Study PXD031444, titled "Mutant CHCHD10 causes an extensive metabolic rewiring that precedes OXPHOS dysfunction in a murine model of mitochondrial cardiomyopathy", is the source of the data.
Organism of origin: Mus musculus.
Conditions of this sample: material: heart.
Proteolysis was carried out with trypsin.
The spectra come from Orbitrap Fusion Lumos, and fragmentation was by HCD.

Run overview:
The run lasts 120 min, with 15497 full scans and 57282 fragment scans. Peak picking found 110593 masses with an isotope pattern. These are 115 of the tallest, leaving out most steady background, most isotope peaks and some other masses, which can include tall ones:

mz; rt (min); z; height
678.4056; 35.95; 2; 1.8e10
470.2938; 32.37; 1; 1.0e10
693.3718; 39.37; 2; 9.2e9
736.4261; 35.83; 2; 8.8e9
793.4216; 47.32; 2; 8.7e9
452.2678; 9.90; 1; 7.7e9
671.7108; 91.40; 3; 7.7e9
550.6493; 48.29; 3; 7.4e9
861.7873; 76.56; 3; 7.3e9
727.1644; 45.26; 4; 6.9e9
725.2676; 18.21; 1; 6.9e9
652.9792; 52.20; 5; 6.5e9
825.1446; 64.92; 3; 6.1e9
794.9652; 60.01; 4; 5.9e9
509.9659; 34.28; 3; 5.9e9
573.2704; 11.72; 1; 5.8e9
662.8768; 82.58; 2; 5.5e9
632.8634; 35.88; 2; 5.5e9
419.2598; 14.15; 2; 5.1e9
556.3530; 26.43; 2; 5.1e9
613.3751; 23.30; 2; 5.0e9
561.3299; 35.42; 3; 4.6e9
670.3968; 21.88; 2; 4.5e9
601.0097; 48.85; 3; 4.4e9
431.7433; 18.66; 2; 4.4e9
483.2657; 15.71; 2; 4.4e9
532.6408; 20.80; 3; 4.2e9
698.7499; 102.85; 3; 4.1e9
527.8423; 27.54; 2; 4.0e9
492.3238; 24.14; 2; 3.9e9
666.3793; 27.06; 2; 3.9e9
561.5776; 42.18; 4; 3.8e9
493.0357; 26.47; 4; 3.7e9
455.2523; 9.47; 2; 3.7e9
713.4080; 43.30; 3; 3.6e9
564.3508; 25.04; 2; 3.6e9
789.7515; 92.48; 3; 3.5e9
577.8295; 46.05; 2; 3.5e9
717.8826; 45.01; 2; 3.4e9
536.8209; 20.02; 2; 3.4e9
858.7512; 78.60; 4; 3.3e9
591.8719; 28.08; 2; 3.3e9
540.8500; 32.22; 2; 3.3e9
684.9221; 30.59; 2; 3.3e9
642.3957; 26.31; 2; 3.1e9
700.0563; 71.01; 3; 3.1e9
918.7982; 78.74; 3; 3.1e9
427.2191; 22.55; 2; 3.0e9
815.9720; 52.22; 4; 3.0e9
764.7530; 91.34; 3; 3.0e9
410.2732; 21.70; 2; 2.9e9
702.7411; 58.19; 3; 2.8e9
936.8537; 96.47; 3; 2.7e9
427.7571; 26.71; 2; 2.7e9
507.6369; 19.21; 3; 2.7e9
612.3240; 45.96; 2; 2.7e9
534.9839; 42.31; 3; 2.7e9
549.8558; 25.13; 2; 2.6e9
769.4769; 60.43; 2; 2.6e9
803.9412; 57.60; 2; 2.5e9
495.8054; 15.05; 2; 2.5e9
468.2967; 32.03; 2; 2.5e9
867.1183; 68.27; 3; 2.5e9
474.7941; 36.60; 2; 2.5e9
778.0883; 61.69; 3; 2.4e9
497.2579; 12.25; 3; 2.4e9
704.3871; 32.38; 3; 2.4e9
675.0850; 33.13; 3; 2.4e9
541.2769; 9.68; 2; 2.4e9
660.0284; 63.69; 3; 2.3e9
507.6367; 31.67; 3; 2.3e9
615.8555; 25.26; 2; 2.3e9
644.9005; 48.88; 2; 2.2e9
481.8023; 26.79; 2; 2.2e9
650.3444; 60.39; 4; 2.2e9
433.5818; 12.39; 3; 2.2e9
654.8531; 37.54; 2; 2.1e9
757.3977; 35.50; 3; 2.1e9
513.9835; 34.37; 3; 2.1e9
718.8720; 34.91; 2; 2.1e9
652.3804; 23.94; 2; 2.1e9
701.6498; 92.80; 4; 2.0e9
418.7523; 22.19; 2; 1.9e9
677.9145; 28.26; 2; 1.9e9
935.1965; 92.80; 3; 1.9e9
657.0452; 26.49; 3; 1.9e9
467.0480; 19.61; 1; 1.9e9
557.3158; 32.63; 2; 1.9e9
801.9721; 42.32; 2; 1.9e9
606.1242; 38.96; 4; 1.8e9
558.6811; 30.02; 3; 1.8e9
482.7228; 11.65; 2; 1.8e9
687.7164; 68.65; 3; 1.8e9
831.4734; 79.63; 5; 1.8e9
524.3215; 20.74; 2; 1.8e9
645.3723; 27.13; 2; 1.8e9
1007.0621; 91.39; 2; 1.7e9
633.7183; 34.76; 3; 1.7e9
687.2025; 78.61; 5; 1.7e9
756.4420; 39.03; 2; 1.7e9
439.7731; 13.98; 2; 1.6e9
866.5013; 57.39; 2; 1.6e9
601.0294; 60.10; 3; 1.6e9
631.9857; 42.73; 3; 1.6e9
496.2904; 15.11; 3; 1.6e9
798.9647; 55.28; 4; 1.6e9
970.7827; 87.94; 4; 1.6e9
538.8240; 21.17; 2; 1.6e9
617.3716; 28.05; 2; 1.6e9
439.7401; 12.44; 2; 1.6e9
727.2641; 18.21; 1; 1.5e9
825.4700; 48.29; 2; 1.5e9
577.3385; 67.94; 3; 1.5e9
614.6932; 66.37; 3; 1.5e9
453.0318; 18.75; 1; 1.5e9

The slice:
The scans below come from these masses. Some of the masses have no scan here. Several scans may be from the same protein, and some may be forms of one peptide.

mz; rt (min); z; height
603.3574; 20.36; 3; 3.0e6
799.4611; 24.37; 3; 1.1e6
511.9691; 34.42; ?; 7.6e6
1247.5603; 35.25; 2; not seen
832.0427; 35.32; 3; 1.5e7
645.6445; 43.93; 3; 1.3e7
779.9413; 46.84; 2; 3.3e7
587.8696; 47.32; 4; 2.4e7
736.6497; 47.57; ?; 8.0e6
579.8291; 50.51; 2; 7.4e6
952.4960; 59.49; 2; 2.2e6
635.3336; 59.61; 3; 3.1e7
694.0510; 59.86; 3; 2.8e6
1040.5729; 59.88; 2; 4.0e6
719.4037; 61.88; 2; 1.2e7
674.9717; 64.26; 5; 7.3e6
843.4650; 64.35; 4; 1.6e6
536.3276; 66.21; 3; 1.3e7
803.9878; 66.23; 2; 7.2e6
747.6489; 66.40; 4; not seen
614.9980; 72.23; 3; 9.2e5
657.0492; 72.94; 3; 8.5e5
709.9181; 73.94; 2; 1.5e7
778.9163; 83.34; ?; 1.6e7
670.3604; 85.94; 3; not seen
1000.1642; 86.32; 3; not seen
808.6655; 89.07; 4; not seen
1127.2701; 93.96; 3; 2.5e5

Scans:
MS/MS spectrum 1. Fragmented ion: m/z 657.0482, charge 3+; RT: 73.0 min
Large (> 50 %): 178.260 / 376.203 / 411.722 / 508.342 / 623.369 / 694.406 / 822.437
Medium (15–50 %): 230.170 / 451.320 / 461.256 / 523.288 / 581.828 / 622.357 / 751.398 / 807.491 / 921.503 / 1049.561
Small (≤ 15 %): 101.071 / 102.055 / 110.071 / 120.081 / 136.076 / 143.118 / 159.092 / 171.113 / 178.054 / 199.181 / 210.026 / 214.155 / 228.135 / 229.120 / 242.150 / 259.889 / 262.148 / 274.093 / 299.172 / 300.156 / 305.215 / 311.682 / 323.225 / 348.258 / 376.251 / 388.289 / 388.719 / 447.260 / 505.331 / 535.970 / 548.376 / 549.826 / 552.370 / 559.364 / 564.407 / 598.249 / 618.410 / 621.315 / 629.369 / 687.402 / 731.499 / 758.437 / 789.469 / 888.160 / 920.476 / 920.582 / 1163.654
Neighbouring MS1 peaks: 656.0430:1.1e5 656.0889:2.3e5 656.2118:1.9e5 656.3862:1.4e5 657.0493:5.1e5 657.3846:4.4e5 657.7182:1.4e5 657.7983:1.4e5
Peptide candidates: {"[TMTpro]-AM[Oxidation]VEAVQLIADGK[TMTpro]": 0.99}
Fragment matches:
822.437  b5
694.406  y4
623.369  y3
508.342  y2
921.503  b6
523.288  b2
451.320  y1
751.398  b4
622.357  b3
807.491  y5
1049.561  b7
305.215  cleaved tag
228.135  internal-VQ
102.055  immonium E
101.071  immonium Q
758.437  b5-CH4SO
242.150  internal-QL
299.172  internal-AVQ
348.258  a1
300.156  internal-VEA
171.113  internal-AV
376.251  b1
143.118  internal-AV-CO
214.155  internal-QL-CO
920.582  y6
687.402  b4-CH4SO
229.120  internal-VE

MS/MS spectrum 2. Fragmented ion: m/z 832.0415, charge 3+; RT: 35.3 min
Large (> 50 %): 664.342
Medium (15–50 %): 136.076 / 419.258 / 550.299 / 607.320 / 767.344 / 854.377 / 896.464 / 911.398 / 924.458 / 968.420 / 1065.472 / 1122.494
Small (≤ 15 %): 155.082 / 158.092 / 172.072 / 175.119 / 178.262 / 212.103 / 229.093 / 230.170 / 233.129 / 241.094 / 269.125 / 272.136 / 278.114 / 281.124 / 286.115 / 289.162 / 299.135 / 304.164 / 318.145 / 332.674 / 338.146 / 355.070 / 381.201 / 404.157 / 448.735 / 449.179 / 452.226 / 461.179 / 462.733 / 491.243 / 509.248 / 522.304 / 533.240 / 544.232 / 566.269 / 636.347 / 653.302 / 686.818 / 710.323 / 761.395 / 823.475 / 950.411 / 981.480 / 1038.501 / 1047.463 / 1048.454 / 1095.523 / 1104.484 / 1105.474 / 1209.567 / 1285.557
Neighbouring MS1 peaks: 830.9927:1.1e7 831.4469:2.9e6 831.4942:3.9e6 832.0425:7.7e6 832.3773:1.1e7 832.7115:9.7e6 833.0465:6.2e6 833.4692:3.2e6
Peptide candidates: {"[TMTpro]-NMGGPYGGGNYGPGGSGGSGGYGGR": 0.99}
Fragment matches:
664.342  b4
1065.472  y13
1122.494  y14
968.420  y12
767.344  y9
924.458  b6
419.258  b1
911.398  y11
607.320  b3
136.076  immonium Y
896.464  a6
854.377  y10
550.299  b2
533.240  y13²⁺
1209.567  b10
566.269  y6
710.323  y8
155.082  internal-GP
981.480  b7
289.162  y3
212.103  internal-GGP
653.302  y7
175.119  y1
1038.501  b8
1095.523  b9
172.072  internal-GN
522.304  a2
1105.474  y14-NH3
636.347  a4
286.115  internal-GGGN
1285.557  y15
509.248  y5
1048.454  y13-NH3
1104.484  y14-H2O
1047.463  y13-H2O
278.114  internal-NY
452.226  y4
158.092  y1-NH3
950.411  y12-H2O
318.145  internal-GPY
272.136  y3-NH3
299.135  internal-PGGS
761.395  b5
269.125  internal-GPGG
229.093  internal-GGN

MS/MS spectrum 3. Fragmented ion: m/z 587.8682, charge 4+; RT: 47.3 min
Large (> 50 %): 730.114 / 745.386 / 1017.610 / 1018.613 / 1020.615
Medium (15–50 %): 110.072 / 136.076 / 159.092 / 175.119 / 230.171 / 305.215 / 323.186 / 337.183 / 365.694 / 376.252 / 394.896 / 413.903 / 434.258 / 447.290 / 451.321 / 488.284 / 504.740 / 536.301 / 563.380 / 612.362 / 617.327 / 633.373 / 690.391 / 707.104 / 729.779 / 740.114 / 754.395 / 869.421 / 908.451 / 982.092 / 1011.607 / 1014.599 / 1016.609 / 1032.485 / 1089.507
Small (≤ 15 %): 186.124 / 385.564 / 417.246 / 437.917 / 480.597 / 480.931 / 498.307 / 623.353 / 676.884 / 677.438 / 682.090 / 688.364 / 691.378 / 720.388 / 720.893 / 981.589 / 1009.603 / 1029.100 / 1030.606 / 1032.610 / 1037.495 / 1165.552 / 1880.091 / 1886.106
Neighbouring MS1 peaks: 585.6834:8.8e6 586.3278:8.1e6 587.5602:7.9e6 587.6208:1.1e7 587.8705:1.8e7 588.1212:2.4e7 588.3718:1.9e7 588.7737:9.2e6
Peptide candidates: {"[TMTpro]-EK[TMTpro]ELDELK[TMTpro]K[TMTpro]": 0.90}
Fragment matches:
612.362  b5²⁺
563.380  y4²⁺
451.321  y1
305.215  cleaved tag
434.258  b1
498.307  b3²⁺
676.884  b6²⁺
677.438  y6²⁺

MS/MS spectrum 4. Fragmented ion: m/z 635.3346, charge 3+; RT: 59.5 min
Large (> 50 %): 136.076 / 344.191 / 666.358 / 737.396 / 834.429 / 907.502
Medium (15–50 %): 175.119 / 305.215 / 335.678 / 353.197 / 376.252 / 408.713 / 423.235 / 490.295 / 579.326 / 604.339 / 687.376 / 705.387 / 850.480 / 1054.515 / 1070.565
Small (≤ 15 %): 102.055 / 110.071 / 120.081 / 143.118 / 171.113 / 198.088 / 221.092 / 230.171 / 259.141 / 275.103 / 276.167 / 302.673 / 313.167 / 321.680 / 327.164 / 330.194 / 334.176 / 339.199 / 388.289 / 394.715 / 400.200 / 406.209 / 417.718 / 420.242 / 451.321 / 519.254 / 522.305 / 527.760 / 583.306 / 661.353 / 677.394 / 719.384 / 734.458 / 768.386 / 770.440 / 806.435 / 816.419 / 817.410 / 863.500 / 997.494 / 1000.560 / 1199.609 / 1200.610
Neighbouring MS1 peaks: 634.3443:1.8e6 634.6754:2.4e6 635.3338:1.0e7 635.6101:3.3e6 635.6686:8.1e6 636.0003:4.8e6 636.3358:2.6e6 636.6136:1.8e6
Peptide candidates: {"[TMTpro]-ANNTEYGLASGVFTR": 0.99}
Fragment matches:
834.429  b5
136.076  immonium Y
737.396  y7
666.358  y6
907.502  y9
604.339  b3
490.295  b2
1070.565  y10
1054.515  b7
579.326  y5
705.387  b4
376.252  b1
175.119  y1
687.376  b4-H2O
850.480  y8
423.235  y3
305.215  cleaved tag
406.209  y3-NH3
806.435  a5
102.055  immonium E
221.092  internal-YG
259.141  y2-NH3
817.410  b5-NH3
997.494  b6
1200.610  y11 iso1
1199.609  y11
816.419  b5-H2O
522.305  y4
143.118  internal-GL-CO
719.384  y7-H2O
276.167  y2
120.081  immonium F
677.394  a4
171.113  internal-GL
334.176  internal-YGL

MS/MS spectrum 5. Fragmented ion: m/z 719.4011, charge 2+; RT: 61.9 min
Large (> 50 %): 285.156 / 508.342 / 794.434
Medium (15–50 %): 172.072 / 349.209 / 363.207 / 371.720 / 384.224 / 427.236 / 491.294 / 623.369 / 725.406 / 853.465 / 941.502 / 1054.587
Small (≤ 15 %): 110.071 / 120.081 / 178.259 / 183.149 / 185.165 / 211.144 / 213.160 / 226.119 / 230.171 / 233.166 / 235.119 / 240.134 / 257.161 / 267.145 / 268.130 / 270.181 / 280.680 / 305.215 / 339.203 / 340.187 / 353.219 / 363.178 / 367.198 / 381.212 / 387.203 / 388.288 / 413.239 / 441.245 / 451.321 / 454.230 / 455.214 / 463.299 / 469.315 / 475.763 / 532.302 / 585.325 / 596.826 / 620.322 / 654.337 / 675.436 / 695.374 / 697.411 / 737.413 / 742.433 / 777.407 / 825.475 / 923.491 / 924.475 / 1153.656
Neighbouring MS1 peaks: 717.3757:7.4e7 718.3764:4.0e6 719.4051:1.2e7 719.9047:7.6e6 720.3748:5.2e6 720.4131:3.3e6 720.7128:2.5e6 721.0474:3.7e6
Peptide candidates: {"NGLVLFGNDGK[TMTpro]": 0.90}
Fragment matches:
285.156  b3
794.434  y5
508.342  y2
941.502  y6
1054.587  y7
172.072  b2
384.224  b4
623.369  y3
257.161  a3
737.413  y4
451.321  y1
367.198  b4-NH3
305.215  cleaved tag
268.130  b3-NH3
120.081  immonium F
213.160  internal-LV
1153.656  y8
185.165  internal-LV-CO
267.145  b3-H2O
777.407  y5-NH3
270.181  internal-GLV
924.475  y6-NH3
923.491  y6-H2O

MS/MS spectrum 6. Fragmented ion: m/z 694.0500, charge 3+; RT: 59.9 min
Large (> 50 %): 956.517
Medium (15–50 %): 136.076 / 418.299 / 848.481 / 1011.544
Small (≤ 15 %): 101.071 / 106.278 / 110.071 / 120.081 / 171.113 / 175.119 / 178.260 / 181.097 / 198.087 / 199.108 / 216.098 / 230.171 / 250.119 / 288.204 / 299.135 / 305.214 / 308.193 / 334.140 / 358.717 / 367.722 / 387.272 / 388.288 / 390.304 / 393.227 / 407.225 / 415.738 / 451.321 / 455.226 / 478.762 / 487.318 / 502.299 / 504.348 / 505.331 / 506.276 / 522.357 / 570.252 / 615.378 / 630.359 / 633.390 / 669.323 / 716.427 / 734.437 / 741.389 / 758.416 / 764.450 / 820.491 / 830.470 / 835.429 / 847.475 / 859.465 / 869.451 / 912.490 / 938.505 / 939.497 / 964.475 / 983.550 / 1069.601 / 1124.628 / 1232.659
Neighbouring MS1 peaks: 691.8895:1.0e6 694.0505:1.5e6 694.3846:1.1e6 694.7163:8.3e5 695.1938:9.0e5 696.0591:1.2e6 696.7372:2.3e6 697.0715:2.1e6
Peptide candidates: {"[TMTpro]-ISQTNYIPTQQDVLR": 0.99}
Fragment matches:
956.517  y8
848.481  b5
136.076  immonium Y
1011.544  b6
418.299  b1
633.390  b3
734.437  b4
505.331  b2
478.762  y8²⁺
859.465  y7
387.272  y3
175.119  y1
716.427  b4-H2O
758.416  y6
983.550  a6
938.505  y8-H2O
1069.601  y9
216.098  internal-SQ
939.497  y8-NH3
630.359  y5
570.252  internal-PTQQD
305.214  cleaved tag
820.491  a5
487.318  b2-H2O
1232.659  y10
199.108  internal-PT
615.378  b3-H2O
198.087  internal-SQ-H2O
1124.628  b7
171.113  internal-PT-CO
502.299  y4
390.304  a1
101.071  immonium Q
830.470  b5-H2O
288.204  y2
741.389  y6-NH3
669.323  internal-PTQQDV
455.226  internal-PTQQ
181.097  internal-PT-H2O

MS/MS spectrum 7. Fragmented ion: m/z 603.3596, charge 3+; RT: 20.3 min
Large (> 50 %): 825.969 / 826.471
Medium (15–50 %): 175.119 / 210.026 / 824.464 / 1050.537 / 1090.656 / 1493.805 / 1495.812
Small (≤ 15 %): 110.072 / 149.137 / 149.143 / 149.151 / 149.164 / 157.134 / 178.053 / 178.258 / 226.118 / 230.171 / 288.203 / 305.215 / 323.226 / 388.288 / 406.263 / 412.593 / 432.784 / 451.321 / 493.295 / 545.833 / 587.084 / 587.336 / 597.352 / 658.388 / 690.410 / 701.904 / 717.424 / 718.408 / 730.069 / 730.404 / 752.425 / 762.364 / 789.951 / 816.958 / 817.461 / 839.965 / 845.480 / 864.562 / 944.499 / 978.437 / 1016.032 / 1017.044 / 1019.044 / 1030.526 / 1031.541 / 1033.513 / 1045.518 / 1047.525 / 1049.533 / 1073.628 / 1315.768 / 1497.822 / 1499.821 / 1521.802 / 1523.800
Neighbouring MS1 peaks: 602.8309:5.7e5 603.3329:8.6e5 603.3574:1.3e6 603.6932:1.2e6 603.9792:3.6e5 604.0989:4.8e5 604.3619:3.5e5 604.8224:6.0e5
Peptide candidates: {"[TMTpro]-TSPQPESGIK[TMTpro]R": 0.99}
Fragment matches:
175.119  y1
1090.656  y7
658.388  y9²⁺
718.408  b4
493.295  b2
432.784  y5²⁺
701.904  y10²⁺
406.263  b1
1315.768  y9
305.215  cleaved tag
1031.541  b7
944.499  b6
864.562  y5
597.352  prec-H2O³⁺
545.833  y7²⁺
1073.628  y7-NH3
690.410  a4

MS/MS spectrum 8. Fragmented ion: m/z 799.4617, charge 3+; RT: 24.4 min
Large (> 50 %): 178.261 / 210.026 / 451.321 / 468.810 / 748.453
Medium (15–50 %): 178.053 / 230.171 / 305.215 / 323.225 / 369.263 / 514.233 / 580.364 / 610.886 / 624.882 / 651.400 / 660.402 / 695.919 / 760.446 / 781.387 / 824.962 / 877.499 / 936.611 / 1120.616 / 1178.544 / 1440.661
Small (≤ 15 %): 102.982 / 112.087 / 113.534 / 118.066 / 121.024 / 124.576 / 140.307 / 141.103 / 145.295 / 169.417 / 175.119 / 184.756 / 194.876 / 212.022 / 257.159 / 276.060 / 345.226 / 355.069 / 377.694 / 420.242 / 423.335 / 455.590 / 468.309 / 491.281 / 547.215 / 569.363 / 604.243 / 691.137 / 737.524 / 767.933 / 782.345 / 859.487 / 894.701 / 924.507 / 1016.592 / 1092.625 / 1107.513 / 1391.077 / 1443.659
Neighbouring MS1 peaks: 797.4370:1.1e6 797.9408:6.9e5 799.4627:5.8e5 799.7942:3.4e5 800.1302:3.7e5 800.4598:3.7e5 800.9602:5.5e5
Peptide candidates: {"[TMTpro]-K[TMTpro]AQPSQAAEEPAEK[TMTpro]": 0.99}
Fragment matches:
748.453  y4
468.810  b3²⁺
451.321  y1
624.882  b6²⁺
660.402  b7²⁺
695.919  b8²⁺
580.364  y2
824.962  b10²⁺
936.611  b3
651.400  y3
877.499  y5
369.263  b1²⁺
760.446  b9²⁺
305.215  cleaved tag
737.524  b1
859.487  y5-H2O

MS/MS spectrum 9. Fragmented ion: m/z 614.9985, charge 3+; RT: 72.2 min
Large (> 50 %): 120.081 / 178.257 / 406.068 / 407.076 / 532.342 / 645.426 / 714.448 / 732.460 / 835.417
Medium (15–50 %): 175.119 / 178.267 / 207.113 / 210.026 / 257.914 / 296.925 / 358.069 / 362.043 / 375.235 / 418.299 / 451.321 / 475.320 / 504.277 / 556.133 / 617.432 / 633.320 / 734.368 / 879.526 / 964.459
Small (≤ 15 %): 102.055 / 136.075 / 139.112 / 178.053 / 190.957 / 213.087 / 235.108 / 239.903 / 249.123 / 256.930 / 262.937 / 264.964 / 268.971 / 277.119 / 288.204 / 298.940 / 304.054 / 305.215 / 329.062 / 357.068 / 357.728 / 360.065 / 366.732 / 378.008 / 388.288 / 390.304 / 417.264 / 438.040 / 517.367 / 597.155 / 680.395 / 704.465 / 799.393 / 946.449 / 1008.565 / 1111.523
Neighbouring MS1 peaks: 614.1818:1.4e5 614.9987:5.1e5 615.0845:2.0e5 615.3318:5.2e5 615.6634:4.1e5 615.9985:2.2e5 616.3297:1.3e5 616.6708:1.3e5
Peptide candidates: {"[TMTpro]-IGGLSFETTEESLR": 0.99}
Fragment matches:
120.081  immonium F
835.417  y7
532.342  b3
732.460  b5
714.448  b5-H2O
645.426  b4
734.368  y6
964.459  y8
633.320  y5
418.299  b1
207.113  internal-SF-CO
504.277  y4
375.235  y3
617.432  a4
175.119  y1
879.526  b6
475.320  b2
946.449  y8-H2O
277.119  internal-FE
102.055  immonium E
1111.523  y9
249.123  internal-FE-CO
305.215  cleaved tag
1008.565  b7
235.108  internal-SF
390.304  a1
288.204  y2
704.465  a5

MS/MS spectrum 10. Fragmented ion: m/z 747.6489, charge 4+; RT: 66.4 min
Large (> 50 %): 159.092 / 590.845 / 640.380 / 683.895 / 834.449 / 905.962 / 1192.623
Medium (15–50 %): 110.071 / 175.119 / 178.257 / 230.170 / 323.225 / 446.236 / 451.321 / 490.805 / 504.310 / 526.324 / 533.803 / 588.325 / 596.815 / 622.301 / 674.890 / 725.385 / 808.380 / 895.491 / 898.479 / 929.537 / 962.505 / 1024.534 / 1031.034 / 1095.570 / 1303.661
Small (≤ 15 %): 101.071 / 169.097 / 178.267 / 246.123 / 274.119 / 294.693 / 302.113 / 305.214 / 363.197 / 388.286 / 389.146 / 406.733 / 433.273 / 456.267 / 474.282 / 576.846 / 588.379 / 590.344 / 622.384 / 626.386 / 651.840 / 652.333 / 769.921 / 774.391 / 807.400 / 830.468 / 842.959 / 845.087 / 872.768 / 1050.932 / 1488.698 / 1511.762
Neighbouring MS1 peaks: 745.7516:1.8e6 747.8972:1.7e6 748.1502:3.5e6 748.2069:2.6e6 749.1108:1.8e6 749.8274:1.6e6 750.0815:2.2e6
Peptide candidates: {"[TMTpro]-K[TMTpro]ENAEVSWDQPAEGLHNWIR": 0.99}
Fragment matches:
590.845  b5²⁺
640.380  b6²⁺
1192.623  y10
683.895  b7²⁺
834.449  b9²⁺
159.092  immonium W
895.491  y7
674.890  b7-H2O²⁺
725.385  y5
1024.534  y8
110.071  immonium H
898.479  b10²⁺
1095.570  y9
596.815  y10²⁺
526.324  b4²⁺
588.325  y4
175.119  y1
490.805  b3²⁺
1303.661  y11-NH3
652.333  y11-NH3²⁺
305.214  cleaved tag
274.119  internal-SW
169.097  internal-PA
474.282  y3
101.071  immonium Q
302.113  internal-WD
246.123  internal-SW-CO
363.197  y5²⁺
651.840  y11-H2O²⁺
389.146  internal-SWD

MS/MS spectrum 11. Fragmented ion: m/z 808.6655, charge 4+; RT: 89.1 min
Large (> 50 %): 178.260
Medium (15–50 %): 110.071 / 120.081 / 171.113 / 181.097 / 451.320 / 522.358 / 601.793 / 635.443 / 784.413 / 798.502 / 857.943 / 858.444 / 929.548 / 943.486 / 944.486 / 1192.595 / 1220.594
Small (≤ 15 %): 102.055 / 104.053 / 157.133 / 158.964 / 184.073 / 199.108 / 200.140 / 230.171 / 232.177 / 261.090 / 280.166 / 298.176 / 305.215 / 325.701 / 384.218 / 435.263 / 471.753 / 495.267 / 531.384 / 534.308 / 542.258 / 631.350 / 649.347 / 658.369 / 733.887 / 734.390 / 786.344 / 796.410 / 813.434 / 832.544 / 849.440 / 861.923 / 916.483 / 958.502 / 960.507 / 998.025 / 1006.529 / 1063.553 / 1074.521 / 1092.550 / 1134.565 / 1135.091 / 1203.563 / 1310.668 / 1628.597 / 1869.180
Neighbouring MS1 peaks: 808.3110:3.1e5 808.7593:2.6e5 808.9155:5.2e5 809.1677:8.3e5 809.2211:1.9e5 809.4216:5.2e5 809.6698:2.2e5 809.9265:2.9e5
Peptide candidates: {"QVQRPGFFMEPTVFTGVEDHMYLAK[TMTpro]": 0.99}
Fragment matches:
522.358  y2
451.320  y1
120.081  immonium F
798.502  y4
858.444  y12²⁺ iso1
635.443  y3
1220.594  b10
857.943  y12²⁺
1192.595  a10
929.548  y5
944.486  b8-NH3 iso1
601.793  b10-H2O²⁺
784.413  y11²⁺
943.486  b8-NH3
110.071  immonium H
181.097  internal-PT-H2O
171.113  internal-PT-CO
960.507  b8
1074.521  b9-NH3
1006.529  y15²⁺
1203.563  b10-NH3
796.410  b7-NH3
200.140  a2
104.053  immonium M
280.166  internal-PTV-H2O
813.434  b7
471.753  b8-H2O²⁺
734.390  y10²⁺ iso1
199.108  internal-PT
495.267  b4-NH3
305.215  cleaved tag
849.440  y12-NH3²⁺
298.176  internal-PTV
733.887  y10²⁺
649.347  b6-NH3
1310.668  y8
261.090  internal-ME
998.025  y15-NH3²⁺
102.055  immonium E

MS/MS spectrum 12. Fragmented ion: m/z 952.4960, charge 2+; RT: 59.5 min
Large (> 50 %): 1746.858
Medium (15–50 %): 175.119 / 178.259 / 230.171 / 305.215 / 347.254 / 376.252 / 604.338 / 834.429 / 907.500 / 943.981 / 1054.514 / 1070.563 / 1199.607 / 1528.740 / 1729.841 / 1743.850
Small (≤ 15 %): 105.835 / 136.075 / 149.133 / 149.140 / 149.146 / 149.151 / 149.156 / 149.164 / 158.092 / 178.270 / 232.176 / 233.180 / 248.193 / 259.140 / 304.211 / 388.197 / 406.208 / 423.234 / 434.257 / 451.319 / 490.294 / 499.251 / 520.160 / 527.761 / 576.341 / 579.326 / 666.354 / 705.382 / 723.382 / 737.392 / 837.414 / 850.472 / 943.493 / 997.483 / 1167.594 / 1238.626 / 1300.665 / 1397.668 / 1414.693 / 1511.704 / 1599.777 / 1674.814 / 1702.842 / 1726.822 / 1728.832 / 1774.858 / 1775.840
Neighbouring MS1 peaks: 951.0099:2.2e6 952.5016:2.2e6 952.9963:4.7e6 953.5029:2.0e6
The same neutral mass as scan 4, in a different charge state and at about the same time. Recurring here: that scan's y3, y5, y6, y7, y8, y9, y10 and y11.
Peptide candidates: {"[TMTpro]-ANNTEYGLASGVFTR": 0.99}
Fragment matches:
1070.563  y10
376.252  b1
943.981  prec-NH3²⁺
834.429  b5
175.119  y1
1528.740  y14
1054.514  b7
305.215  cleaved tag
907.500  y9
1199.607  y11
604.338  b3
1300.665  y12
490.294  b2
737.392  y7
406.208  y3-NH3
666.354  y6
1414.693  y13
259.140  y2-NH3
1511.704  y14-NH3
1167.594  b8
943.493  prec-H2O²⁺
705.382  b4
997.483  b6
579.326  y5
423.234  y3
1397.668  y13-NH3
136.075  immonium Y
158.092  y1-NH3
1238.626  b9
850.472  y8
576.341  a3

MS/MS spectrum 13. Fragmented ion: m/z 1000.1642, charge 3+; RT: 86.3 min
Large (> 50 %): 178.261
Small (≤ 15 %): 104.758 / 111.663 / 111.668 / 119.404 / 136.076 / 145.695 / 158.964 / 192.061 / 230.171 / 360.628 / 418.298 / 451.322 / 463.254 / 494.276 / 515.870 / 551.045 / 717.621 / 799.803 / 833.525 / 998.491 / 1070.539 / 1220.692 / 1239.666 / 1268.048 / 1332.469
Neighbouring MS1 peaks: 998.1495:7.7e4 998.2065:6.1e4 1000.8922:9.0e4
Peptide candidates: unknown

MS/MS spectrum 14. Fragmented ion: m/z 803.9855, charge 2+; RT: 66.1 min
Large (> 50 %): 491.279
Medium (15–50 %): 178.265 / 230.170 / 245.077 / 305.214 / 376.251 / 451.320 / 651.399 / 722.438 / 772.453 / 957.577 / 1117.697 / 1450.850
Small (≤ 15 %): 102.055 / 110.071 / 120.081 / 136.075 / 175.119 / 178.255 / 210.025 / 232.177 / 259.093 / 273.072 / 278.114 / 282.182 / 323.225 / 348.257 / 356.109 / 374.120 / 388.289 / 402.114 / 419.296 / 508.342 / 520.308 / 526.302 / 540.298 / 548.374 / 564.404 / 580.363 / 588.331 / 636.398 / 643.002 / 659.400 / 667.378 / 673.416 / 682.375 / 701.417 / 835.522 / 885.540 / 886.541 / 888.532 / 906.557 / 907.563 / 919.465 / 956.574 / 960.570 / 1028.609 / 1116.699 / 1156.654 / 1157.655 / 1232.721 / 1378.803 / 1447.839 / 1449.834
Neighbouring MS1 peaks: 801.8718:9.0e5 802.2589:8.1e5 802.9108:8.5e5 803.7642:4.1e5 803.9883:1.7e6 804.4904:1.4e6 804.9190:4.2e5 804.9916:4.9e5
Peptide candidates: {"[TMTpro]-ADPLALAAEK[TMTpro]": 0.99}
Fragment matches:
491.279  b2
451.320  y1
376.251  b1
305.214  cleaved tag
772.453  b5
651.399  y3
722.438  y4
886.541  b6 iso1
701.417  b4
885.540  b6
1116.699  y8
580.363  y2
348.257  a1
835.522  y5
956.574  b7
102.055  immonium E
906.557  y6
282.182  internal-PLA
1156.654  b9
588.331  b3

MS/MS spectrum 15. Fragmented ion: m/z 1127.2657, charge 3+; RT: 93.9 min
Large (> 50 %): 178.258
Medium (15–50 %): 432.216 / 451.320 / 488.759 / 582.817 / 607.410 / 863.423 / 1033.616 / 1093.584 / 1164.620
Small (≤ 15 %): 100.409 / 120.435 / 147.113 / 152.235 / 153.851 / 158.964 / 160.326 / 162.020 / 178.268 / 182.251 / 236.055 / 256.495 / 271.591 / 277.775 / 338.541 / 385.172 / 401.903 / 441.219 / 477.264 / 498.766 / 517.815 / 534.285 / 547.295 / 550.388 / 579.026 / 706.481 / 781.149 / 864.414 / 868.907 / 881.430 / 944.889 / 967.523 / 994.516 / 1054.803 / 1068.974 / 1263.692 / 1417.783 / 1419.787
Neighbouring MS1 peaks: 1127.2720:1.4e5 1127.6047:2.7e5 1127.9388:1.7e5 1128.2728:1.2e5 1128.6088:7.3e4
Peptide candidates: {"[TMTpro]-GDGPYSLVAVINSAQDAPSEAPTEVGVK[TMTpro]": 0.90}
Fragment matches:
1033.616  y7
607.410  y3
451.320  y1
1093.584  b8
1164.620  b9
863.423  b6-H2O
994.516  b7
477.264  b2
1263.692  b10
881.430  b6
1417.783  y11
385.172  internal-APSE
706.481  y4
534.285  b3
550.388  y2

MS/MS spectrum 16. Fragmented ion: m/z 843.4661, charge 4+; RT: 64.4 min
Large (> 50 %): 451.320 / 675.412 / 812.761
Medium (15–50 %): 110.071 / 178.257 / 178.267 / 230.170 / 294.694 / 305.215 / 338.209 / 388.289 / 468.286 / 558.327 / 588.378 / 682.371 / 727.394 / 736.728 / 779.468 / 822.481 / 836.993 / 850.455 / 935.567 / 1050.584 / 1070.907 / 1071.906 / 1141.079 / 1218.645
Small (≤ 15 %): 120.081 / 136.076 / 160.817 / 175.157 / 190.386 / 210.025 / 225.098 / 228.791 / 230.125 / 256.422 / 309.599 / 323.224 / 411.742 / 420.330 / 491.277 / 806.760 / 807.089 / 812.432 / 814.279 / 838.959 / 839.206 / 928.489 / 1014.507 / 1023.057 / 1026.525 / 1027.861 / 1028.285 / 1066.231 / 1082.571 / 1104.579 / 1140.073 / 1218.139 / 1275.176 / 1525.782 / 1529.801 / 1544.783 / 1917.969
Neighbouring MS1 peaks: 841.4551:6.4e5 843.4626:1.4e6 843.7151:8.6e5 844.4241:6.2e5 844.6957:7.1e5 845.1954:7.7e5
Peptide candidates: {"[TMTpro]-GESK[TMTpro]K[TMTpro]DDEENYLDLFSHK[TMTpro]": 0.99}
Fragment matches:
451.320  y1
812.761  b13³⁺
675.412  y3
588.378  y2
1218.645  b13²⁺
294.694  y2²⁺
850.455  b14³⁺
822.481  y4
305.215  cleaved tag
338.209  y3²⁺
836.993  b7²⁺
736.728  b11³⁺
468.286  y5²⁺
682.371  b10³⁺
110.071  immonium H
779.468  b6²⁺
558.327  b7³⁺
1050.584  y6
935.567  y5
838.959  prec-H2O⁴⁺
1275.176  b14²⁺
1104.579  b11²⁺
1023.057  b10²⁺
491.277  b2
411.742  y4²⁺
839.206  prec-NH3⁴⁺
136.076  immonium Y
928.489  b16³⁺
225.098  internal-SH
120.081  immonium F

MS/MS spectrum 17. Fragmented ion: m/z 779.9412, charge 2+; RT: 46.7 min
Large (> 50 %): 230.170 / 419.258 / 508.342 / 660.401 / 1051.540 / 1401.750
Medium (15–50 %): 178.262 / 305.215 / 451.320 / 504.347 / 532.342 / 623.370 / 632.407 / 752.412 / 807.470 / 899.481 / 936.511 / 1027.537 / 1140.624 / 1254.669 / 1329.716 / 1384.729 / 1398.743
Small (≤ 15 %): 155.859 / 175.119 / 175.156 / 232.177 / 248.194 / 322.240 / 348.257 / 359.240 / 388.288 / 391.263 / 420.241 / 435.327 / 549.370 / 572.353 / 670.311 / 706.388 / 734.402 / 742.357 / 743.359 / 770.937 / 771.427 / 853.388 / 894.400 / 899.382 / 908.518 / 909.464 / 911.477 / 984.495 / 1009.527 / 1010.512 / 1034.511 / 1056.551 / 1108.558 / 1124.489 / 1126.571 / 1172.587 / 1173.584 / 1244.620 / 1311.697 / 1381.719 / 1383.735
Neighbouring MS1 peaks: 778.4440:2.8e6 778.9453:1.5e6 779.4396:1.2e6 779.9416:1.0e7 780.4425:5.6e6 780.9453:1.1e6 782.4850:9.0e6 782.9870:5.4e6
Peptide candidates: {"[TMTpro]-NLQFEDGK[TMTpro]": 0.99}
Fragment matches:
508.342  y2
419.258  b1
660.401  b3
1051.540  b6
899.481  y5
532.342  b2
623.370  y3
936.511  b5
305.215  cleaved tag
807.470  b4
752.412  y4
504.347  a2
1140.624  y7
632.407  a3
1027.537  y6
451.320  y1
391.263  a1
771.427  prec-NH3²⁺
1108.558  b7
1010.512  y6-NH3
1009.527  y6-H2O
770.937  prec-H2O²⁺
1034.511  b6-NH3
734.402  y4-H2O
908.518  a5

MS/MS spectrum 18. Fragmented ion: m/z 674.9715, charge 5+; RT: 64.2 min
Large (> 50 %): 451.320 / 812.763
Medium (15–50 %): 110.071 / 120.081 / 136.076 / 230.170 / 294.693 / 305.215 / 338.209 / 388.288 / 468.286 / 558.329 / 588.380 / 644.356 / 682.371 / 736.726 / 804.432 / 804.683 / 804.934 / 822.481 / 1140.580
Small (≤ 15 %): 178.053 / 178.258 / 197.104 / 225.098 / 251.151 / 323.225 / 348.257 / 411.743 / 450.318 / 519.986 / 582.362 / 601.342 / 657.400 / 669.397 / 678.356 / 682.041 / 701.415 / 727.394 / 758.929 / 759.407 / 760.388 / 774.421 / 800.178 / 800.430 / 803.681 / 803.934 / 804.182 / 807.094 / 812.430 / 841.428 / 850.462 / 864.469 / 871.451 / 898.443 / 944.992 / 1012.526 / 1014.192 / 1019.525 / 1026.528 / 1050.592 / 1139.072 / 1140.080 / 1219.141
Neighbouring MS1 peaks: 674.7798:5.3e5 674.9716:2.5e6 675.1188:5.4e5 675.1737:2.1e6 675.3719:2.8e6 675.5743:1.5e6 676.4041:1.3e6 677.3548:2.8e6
Same neutral mass as scan 16, in a different charge state and at about the same time. The peaks in common include scan 16's y1, y2, y2²⁺, y3²⁺, y4, y4²⁺, y5²⁺ and y6.
Peptide candidates: {"[TMTpro]-GESK[TMTpro]K[TMTpro]DDEENYLDLFSHK[TMTpro]": 0.99}
Fragment matches:
451.320  y1
812.763  b13³⁺
682.371  b10³⁺
294.693  y2²⁺
588.380  y2
338.209  y3²⁺
120.081  immonium F
110.071  immonium H
136.076  immonium Y
736.726  b11³⁺
644.356  b9³⁺
558.329  b7³⁺
305.215  cleaved tag
822.481  y4
468.286  y5²⁺
411.743  y4²⁺
519.986  b6³⁺
774.421  b12³⁺
601.342  b8³⁺
1050.592  y6
225.098  internal-SH
850.462  b14³⁺
898.443  y12-H2O²⁺
657.400  y3-H2O
841.428  y11-NH3²⁺
197.104  internal-SH-CO

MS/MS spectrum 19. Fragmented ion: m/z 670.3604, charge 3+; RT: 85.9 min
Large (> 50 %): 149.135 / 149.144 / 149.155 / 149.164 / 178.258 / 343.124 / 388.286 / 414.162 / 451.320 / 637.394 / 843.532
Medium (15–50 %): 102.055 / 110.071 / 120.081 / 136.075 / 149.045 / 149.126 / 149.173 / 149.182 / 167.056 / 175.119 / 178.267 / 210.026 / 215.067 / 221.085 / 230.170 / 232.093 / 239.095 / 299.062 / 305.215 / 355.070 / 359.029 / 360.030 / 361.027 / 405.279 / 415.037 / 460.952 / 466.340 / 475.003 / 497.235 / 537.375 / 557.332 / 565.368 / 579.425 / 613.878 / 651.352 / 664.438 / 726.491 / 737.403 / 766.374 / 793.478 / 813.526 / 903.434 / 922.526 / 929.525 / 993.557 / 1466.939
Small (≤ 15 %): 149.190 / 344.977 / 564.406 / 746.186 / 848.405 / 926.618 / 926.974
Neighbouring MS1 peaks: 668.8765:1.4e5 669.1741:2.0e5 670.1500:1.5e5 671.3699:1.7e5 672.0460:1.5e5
Peptide candidates: {"[TMTpro]-LFVEEAIHDEFVTR": 0.99}
Fragment matches:
766.374  y6
993.557  b6
903.434  y7
664.438  b3
120.081  immonium F
922.526  b5
305.215  cleaved tag
110.071  immonium H
651.352  y5
175.119  y1
793.478  b4
565.368  b2
537.375  a2
102.055  immonium E

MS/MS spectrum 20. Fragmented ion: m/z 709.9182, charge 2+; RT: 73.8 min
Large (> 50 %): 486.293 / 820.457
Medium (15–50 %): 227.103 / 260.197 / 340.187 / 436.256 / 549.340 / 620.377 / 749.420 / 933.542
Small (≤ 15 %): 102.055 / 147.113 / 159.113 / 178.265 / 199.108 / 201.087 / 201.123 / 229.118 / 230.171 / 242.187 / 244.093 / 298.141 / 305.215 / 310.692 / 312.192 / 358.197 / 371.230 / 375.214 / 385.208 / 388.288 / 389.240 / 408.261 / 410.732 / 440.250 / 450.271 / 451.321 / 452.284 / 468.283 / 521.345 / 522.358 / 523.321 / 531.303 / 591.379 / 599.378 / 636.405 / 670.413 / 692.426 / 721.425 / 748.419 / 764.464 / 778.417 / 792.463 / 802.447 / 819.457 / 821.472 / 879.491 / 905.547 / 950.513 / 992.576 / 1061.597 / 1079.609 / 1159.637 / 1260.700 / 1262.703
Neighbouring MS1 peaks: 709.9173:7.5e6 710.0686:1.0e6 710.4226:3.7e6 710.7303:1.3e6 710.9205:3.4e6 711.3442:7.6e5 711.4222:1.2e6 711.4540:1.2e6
Peptide candidates: {"[TMTpro]-MIAGQYK[TMTpro]": 0.90}
Fragment matches:
549.340  b2
620.377  b3
436.256  b1
305.215  cleaved tag
451.321  y1
408.261  a1
521.345  a2
950.513  b6-H2O

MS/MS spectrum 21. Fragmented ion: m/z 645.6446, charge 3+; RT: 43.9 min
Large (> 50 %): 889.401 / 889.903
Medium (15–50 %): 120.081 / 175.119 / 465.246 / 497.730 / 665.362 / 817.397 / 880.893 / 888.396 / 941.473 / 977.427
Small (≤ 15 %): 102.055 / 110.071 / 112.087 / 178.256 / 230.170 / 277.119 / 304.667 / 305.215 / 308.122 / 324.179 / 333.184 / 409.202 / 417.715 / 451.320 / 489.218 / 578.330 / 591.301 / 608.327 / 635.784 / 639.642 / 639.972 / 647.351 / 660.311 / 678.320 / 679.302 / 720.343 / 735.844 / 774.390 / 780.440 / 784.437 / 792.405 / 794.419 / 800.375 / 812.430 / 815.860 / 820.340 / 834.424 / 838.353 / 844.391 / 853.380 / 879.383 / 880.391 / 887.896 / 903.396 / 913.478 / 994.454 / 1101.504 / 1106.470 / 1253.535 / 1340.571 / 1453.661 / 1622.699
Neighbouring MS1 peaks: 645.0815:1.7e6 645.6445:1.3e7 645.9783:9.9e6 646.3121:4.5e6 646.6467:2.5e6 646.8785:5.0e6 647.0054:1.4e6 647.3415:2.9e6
Peptide candidates: {"[TMTpro]-C[Carbamidomethyl]LSFEC[Carbamidomethyl]PENYRR": 0.99}
Fragment matches:
175.119  y1
817.397  y6-NH3
665.362  b3
497.730  y7²⁺
941.473  b5
465.246  b1
120.081  immonium F
977.427  y7-NH3
812.430  b4
647.351  b3-H2O
578.330  b2
834.424  y6
417.715  y6²⁺
304.667  y4²⁺
1106.470  y8-NH3
1340.571  y10-NH3
994.454  y7
639.972  prec-NH3³⁺
591.301  y4-NH3
608.327  y4
735.844  y11²⁺
409.202  y6-NH3²⁺
1253.535  y9-NH3
1101.504  b6
720.343  y5-NH3
112.087  immonium R-NH3
1453.661  y11-NH3
489.218  y7-NH3²⁺
679.302  y10²⁺
660.311  internal-PENYR
784.437  a4
102.055  immonium E
277.119  internal-FE
794.419  b4-H2O
639.642  prec-H2O³⁺
913.478  a5
635.784  y9²⁺
305.215  cleaved tag

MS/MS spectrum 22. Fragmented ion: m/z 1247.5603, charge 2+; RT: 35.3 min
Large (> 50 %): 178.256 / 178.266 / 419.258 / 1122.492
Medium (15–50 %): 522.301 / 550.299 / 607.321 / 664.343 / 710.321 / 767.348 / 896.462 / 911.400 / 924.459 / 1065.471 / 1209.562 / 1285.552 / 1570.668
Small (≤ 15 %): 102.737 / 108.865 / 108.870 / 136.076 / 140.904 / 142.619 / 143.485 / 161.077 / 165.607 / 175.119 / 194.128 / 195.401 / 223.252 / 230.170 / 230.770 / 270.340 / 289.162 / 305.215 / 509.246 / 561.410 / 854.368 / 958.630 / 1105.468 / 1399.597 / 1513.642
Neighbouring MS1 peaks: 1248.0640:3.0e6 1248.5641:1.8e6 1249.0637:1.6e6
Same neutral mass as scan 2, at another charge and at about the same time. Shared peaks include scan 2's y5, y8, y9, y10, y11, y13, y14 and y15.
Peptide candidates: {"[TMTpro]-NMGGPYGGGNYGPGGSGGSGGYGGR": 0.99}
Fragment matches:
419.258  b1
1122.492  y14
1065.471  y13
550.299  b2
607.321  b3
664.343  b4
924.459  b6
1285.552  y15
896.462  a6
1209.562  b10
911.400  y11
710.321  y8
767.348  y9
1570.668  y19
522.301  a2
509.246  y5
289.162  y3
854.368  y10
1105.468  y14-NH3
175.119  y1
1513.642  y18
305.215  cleaved tag
1399.597  y16
136.076  immonium Y

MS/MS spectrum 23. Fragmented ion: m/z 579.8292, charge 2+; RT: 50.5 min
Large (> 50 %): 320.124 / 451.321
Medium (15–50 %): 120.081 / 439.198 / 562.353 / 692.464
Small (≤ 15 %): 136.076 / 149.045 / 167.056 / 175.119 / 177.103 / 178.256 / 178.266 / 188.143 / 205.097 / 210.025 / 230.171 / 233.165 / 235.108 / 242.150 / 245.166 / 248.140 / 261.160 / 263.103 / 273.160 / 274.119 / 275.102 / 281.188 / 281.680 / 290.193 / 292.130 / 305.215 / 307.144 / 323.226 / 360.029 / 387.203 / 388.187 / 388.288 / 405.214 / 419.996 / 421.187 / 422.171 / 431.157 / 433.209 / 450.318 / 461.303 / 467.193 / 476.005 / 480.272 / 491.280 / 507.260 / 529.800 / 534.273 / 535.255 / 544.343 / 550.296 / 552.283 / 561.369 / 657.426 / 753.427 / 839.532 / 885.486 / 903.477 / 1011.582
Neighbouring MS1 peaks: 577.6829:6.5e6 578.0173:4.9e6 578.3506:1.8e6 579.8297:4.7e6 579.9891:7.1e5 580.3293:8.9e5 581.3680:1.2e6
Peptide candidates: {"FGDFIQK[TMTpro]": 0.90}
Fragment matches:
320.124  b3
451.321  y1
120.081  immonium F
562.353  y2-NH3
439.198  a4
692.464  y3
561.369  y2-H2O
233.165  internal-FI-CO
235.108  internal-DF-CO
205.097  b2
467.193  b4
305.215  cleaved tag
263.103  internal-DF
261.160  internal-FI
433.209  internal-GDFI
839.532  y4
292.130  a3
177.103  a2
242.150  internal-IQ
1011.582  y6

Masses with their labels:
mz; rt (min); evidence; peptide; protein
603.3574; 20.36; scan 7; [TMTpro]-TSPQPESGIK[TMTpro]R; Rilpl1
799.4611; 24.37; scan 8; [TMTpro]-K[TMTpro]AQPSQAAEEPAEK[TMTpro]; Psma1
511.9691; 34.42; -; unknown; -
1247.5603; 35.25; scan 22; [TMTpro]-NMGGPYGGGNYGPGGSGGSGGYGGR; Hnrnpa2b1
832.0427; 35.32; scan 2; [TMTpro]-NMGGPYGGGNYGPGGSGGSGGYGGR; Hnrnpa2b1
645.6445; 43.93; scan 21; [TMTpro]-C[Carbamidomethyl]LSFEC[Carbamidomethyl]PENYRR; Fbln1
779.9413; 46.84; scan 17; [TMTpro]-NLQFEDGK[TMTpro]; Aldh1l2
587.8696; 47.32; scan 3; [TMTpro]-EK[TMTpro]ELDELK[TMTpro]K[TMTpro]; Atp1a2
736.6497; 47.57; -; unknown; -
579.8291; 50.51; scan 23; FGDFIQK[TMTpro]; Aldh1l2
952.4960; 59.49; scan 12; [TMTpro]-ANNTEYGLASGVFTR; Aldh1l2
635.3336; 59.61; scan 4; [TMTpro]-ANNTEYGLASGVFTR; Aldh1l2
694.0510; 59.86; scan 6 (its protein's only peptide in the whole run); [TMTpro]-ISQTNYIPTQQDVLR; Gnai3 (rests on one peptide)
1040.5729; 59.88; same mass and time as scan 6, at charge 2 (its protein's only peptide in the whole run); [TMTpro]-ISQTNYIPTQQDVLR; Gnai3 (rests on one peptide)
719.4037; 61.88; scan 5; NGLVLFGNDGK[TMTpro]; Aldh1l2
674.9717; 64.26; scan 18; [TMTpro]-GESK[TMTpro]K[TMTpro]DDEENYLDLFSHK[TMTpro]; Khdrbs1
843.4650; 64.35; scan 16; [TMTpro]-GESK[TMTpro]K[TMTpro]DDEENYLDLFSHK[TMTpro]; Khdrbs1
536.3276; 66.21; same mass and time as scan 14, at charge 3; [TMTpro]-ADPLALAAEK[TMTpro]; Aldh1l2
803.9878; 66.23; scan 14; [TMTpro]-ADPLALAAEK[TMTpro]; Aldh1l2
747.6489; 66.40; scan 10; [TMTpro]-K[TMTpro]ENAEVSWDQPAEGLHNWIR; Aldh1l2
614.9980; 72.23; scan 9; [TMTpro]-IGGLSFETTEESLR; Hnrnpa2b1
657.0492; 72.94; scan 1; [TMTpro]-AM[Oxidation]VEAVQLIADGK[TMTpro]; Aldh1l2
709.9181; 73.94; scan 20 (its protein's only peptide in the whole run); [TMTpro]-MIAGQYK[TMTpro]; Ccdc63 (rests on one peptide)
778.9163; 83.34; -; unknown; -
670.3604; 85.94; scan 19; [TMTpro]-LFVEEAIHDEFVTR; Aldh1l2
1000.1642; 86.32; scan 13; unknown; -
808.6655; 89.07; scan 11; QVQRPGFFMEPTVFTGVEDHMYLAK[TMTpro]; Aldh1l2
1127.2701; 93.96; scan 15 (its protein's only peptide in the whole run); [TMTpro]-GDGPYSLVAVINSAQDAPSEAPTEVGVK[TMTpro]; Cntn1 (rests on one peptide)

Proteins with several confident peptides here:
- Scans 1, 4, 5, 10, 11, 12, 14, 17, 19 and 23: 9 peptides of Mitochondrial 10-formyltetrahydrofolate dehydrogenase (Aldh1l2, Q8K009). These scans cover residues 61-70, 197-209, 228-247, 296-306, 312-319, 405-411, 734-747, 799-823 and 848-862 of its 923 residues.
- Scans 2, 9 and 22: 2 peptides of Heterogeneous nuclear ribonucleoproteins A2/B1 (Hnrnpa2b1, O88569). These scans cover residues 25-38 and 326-350 of its 353 residues.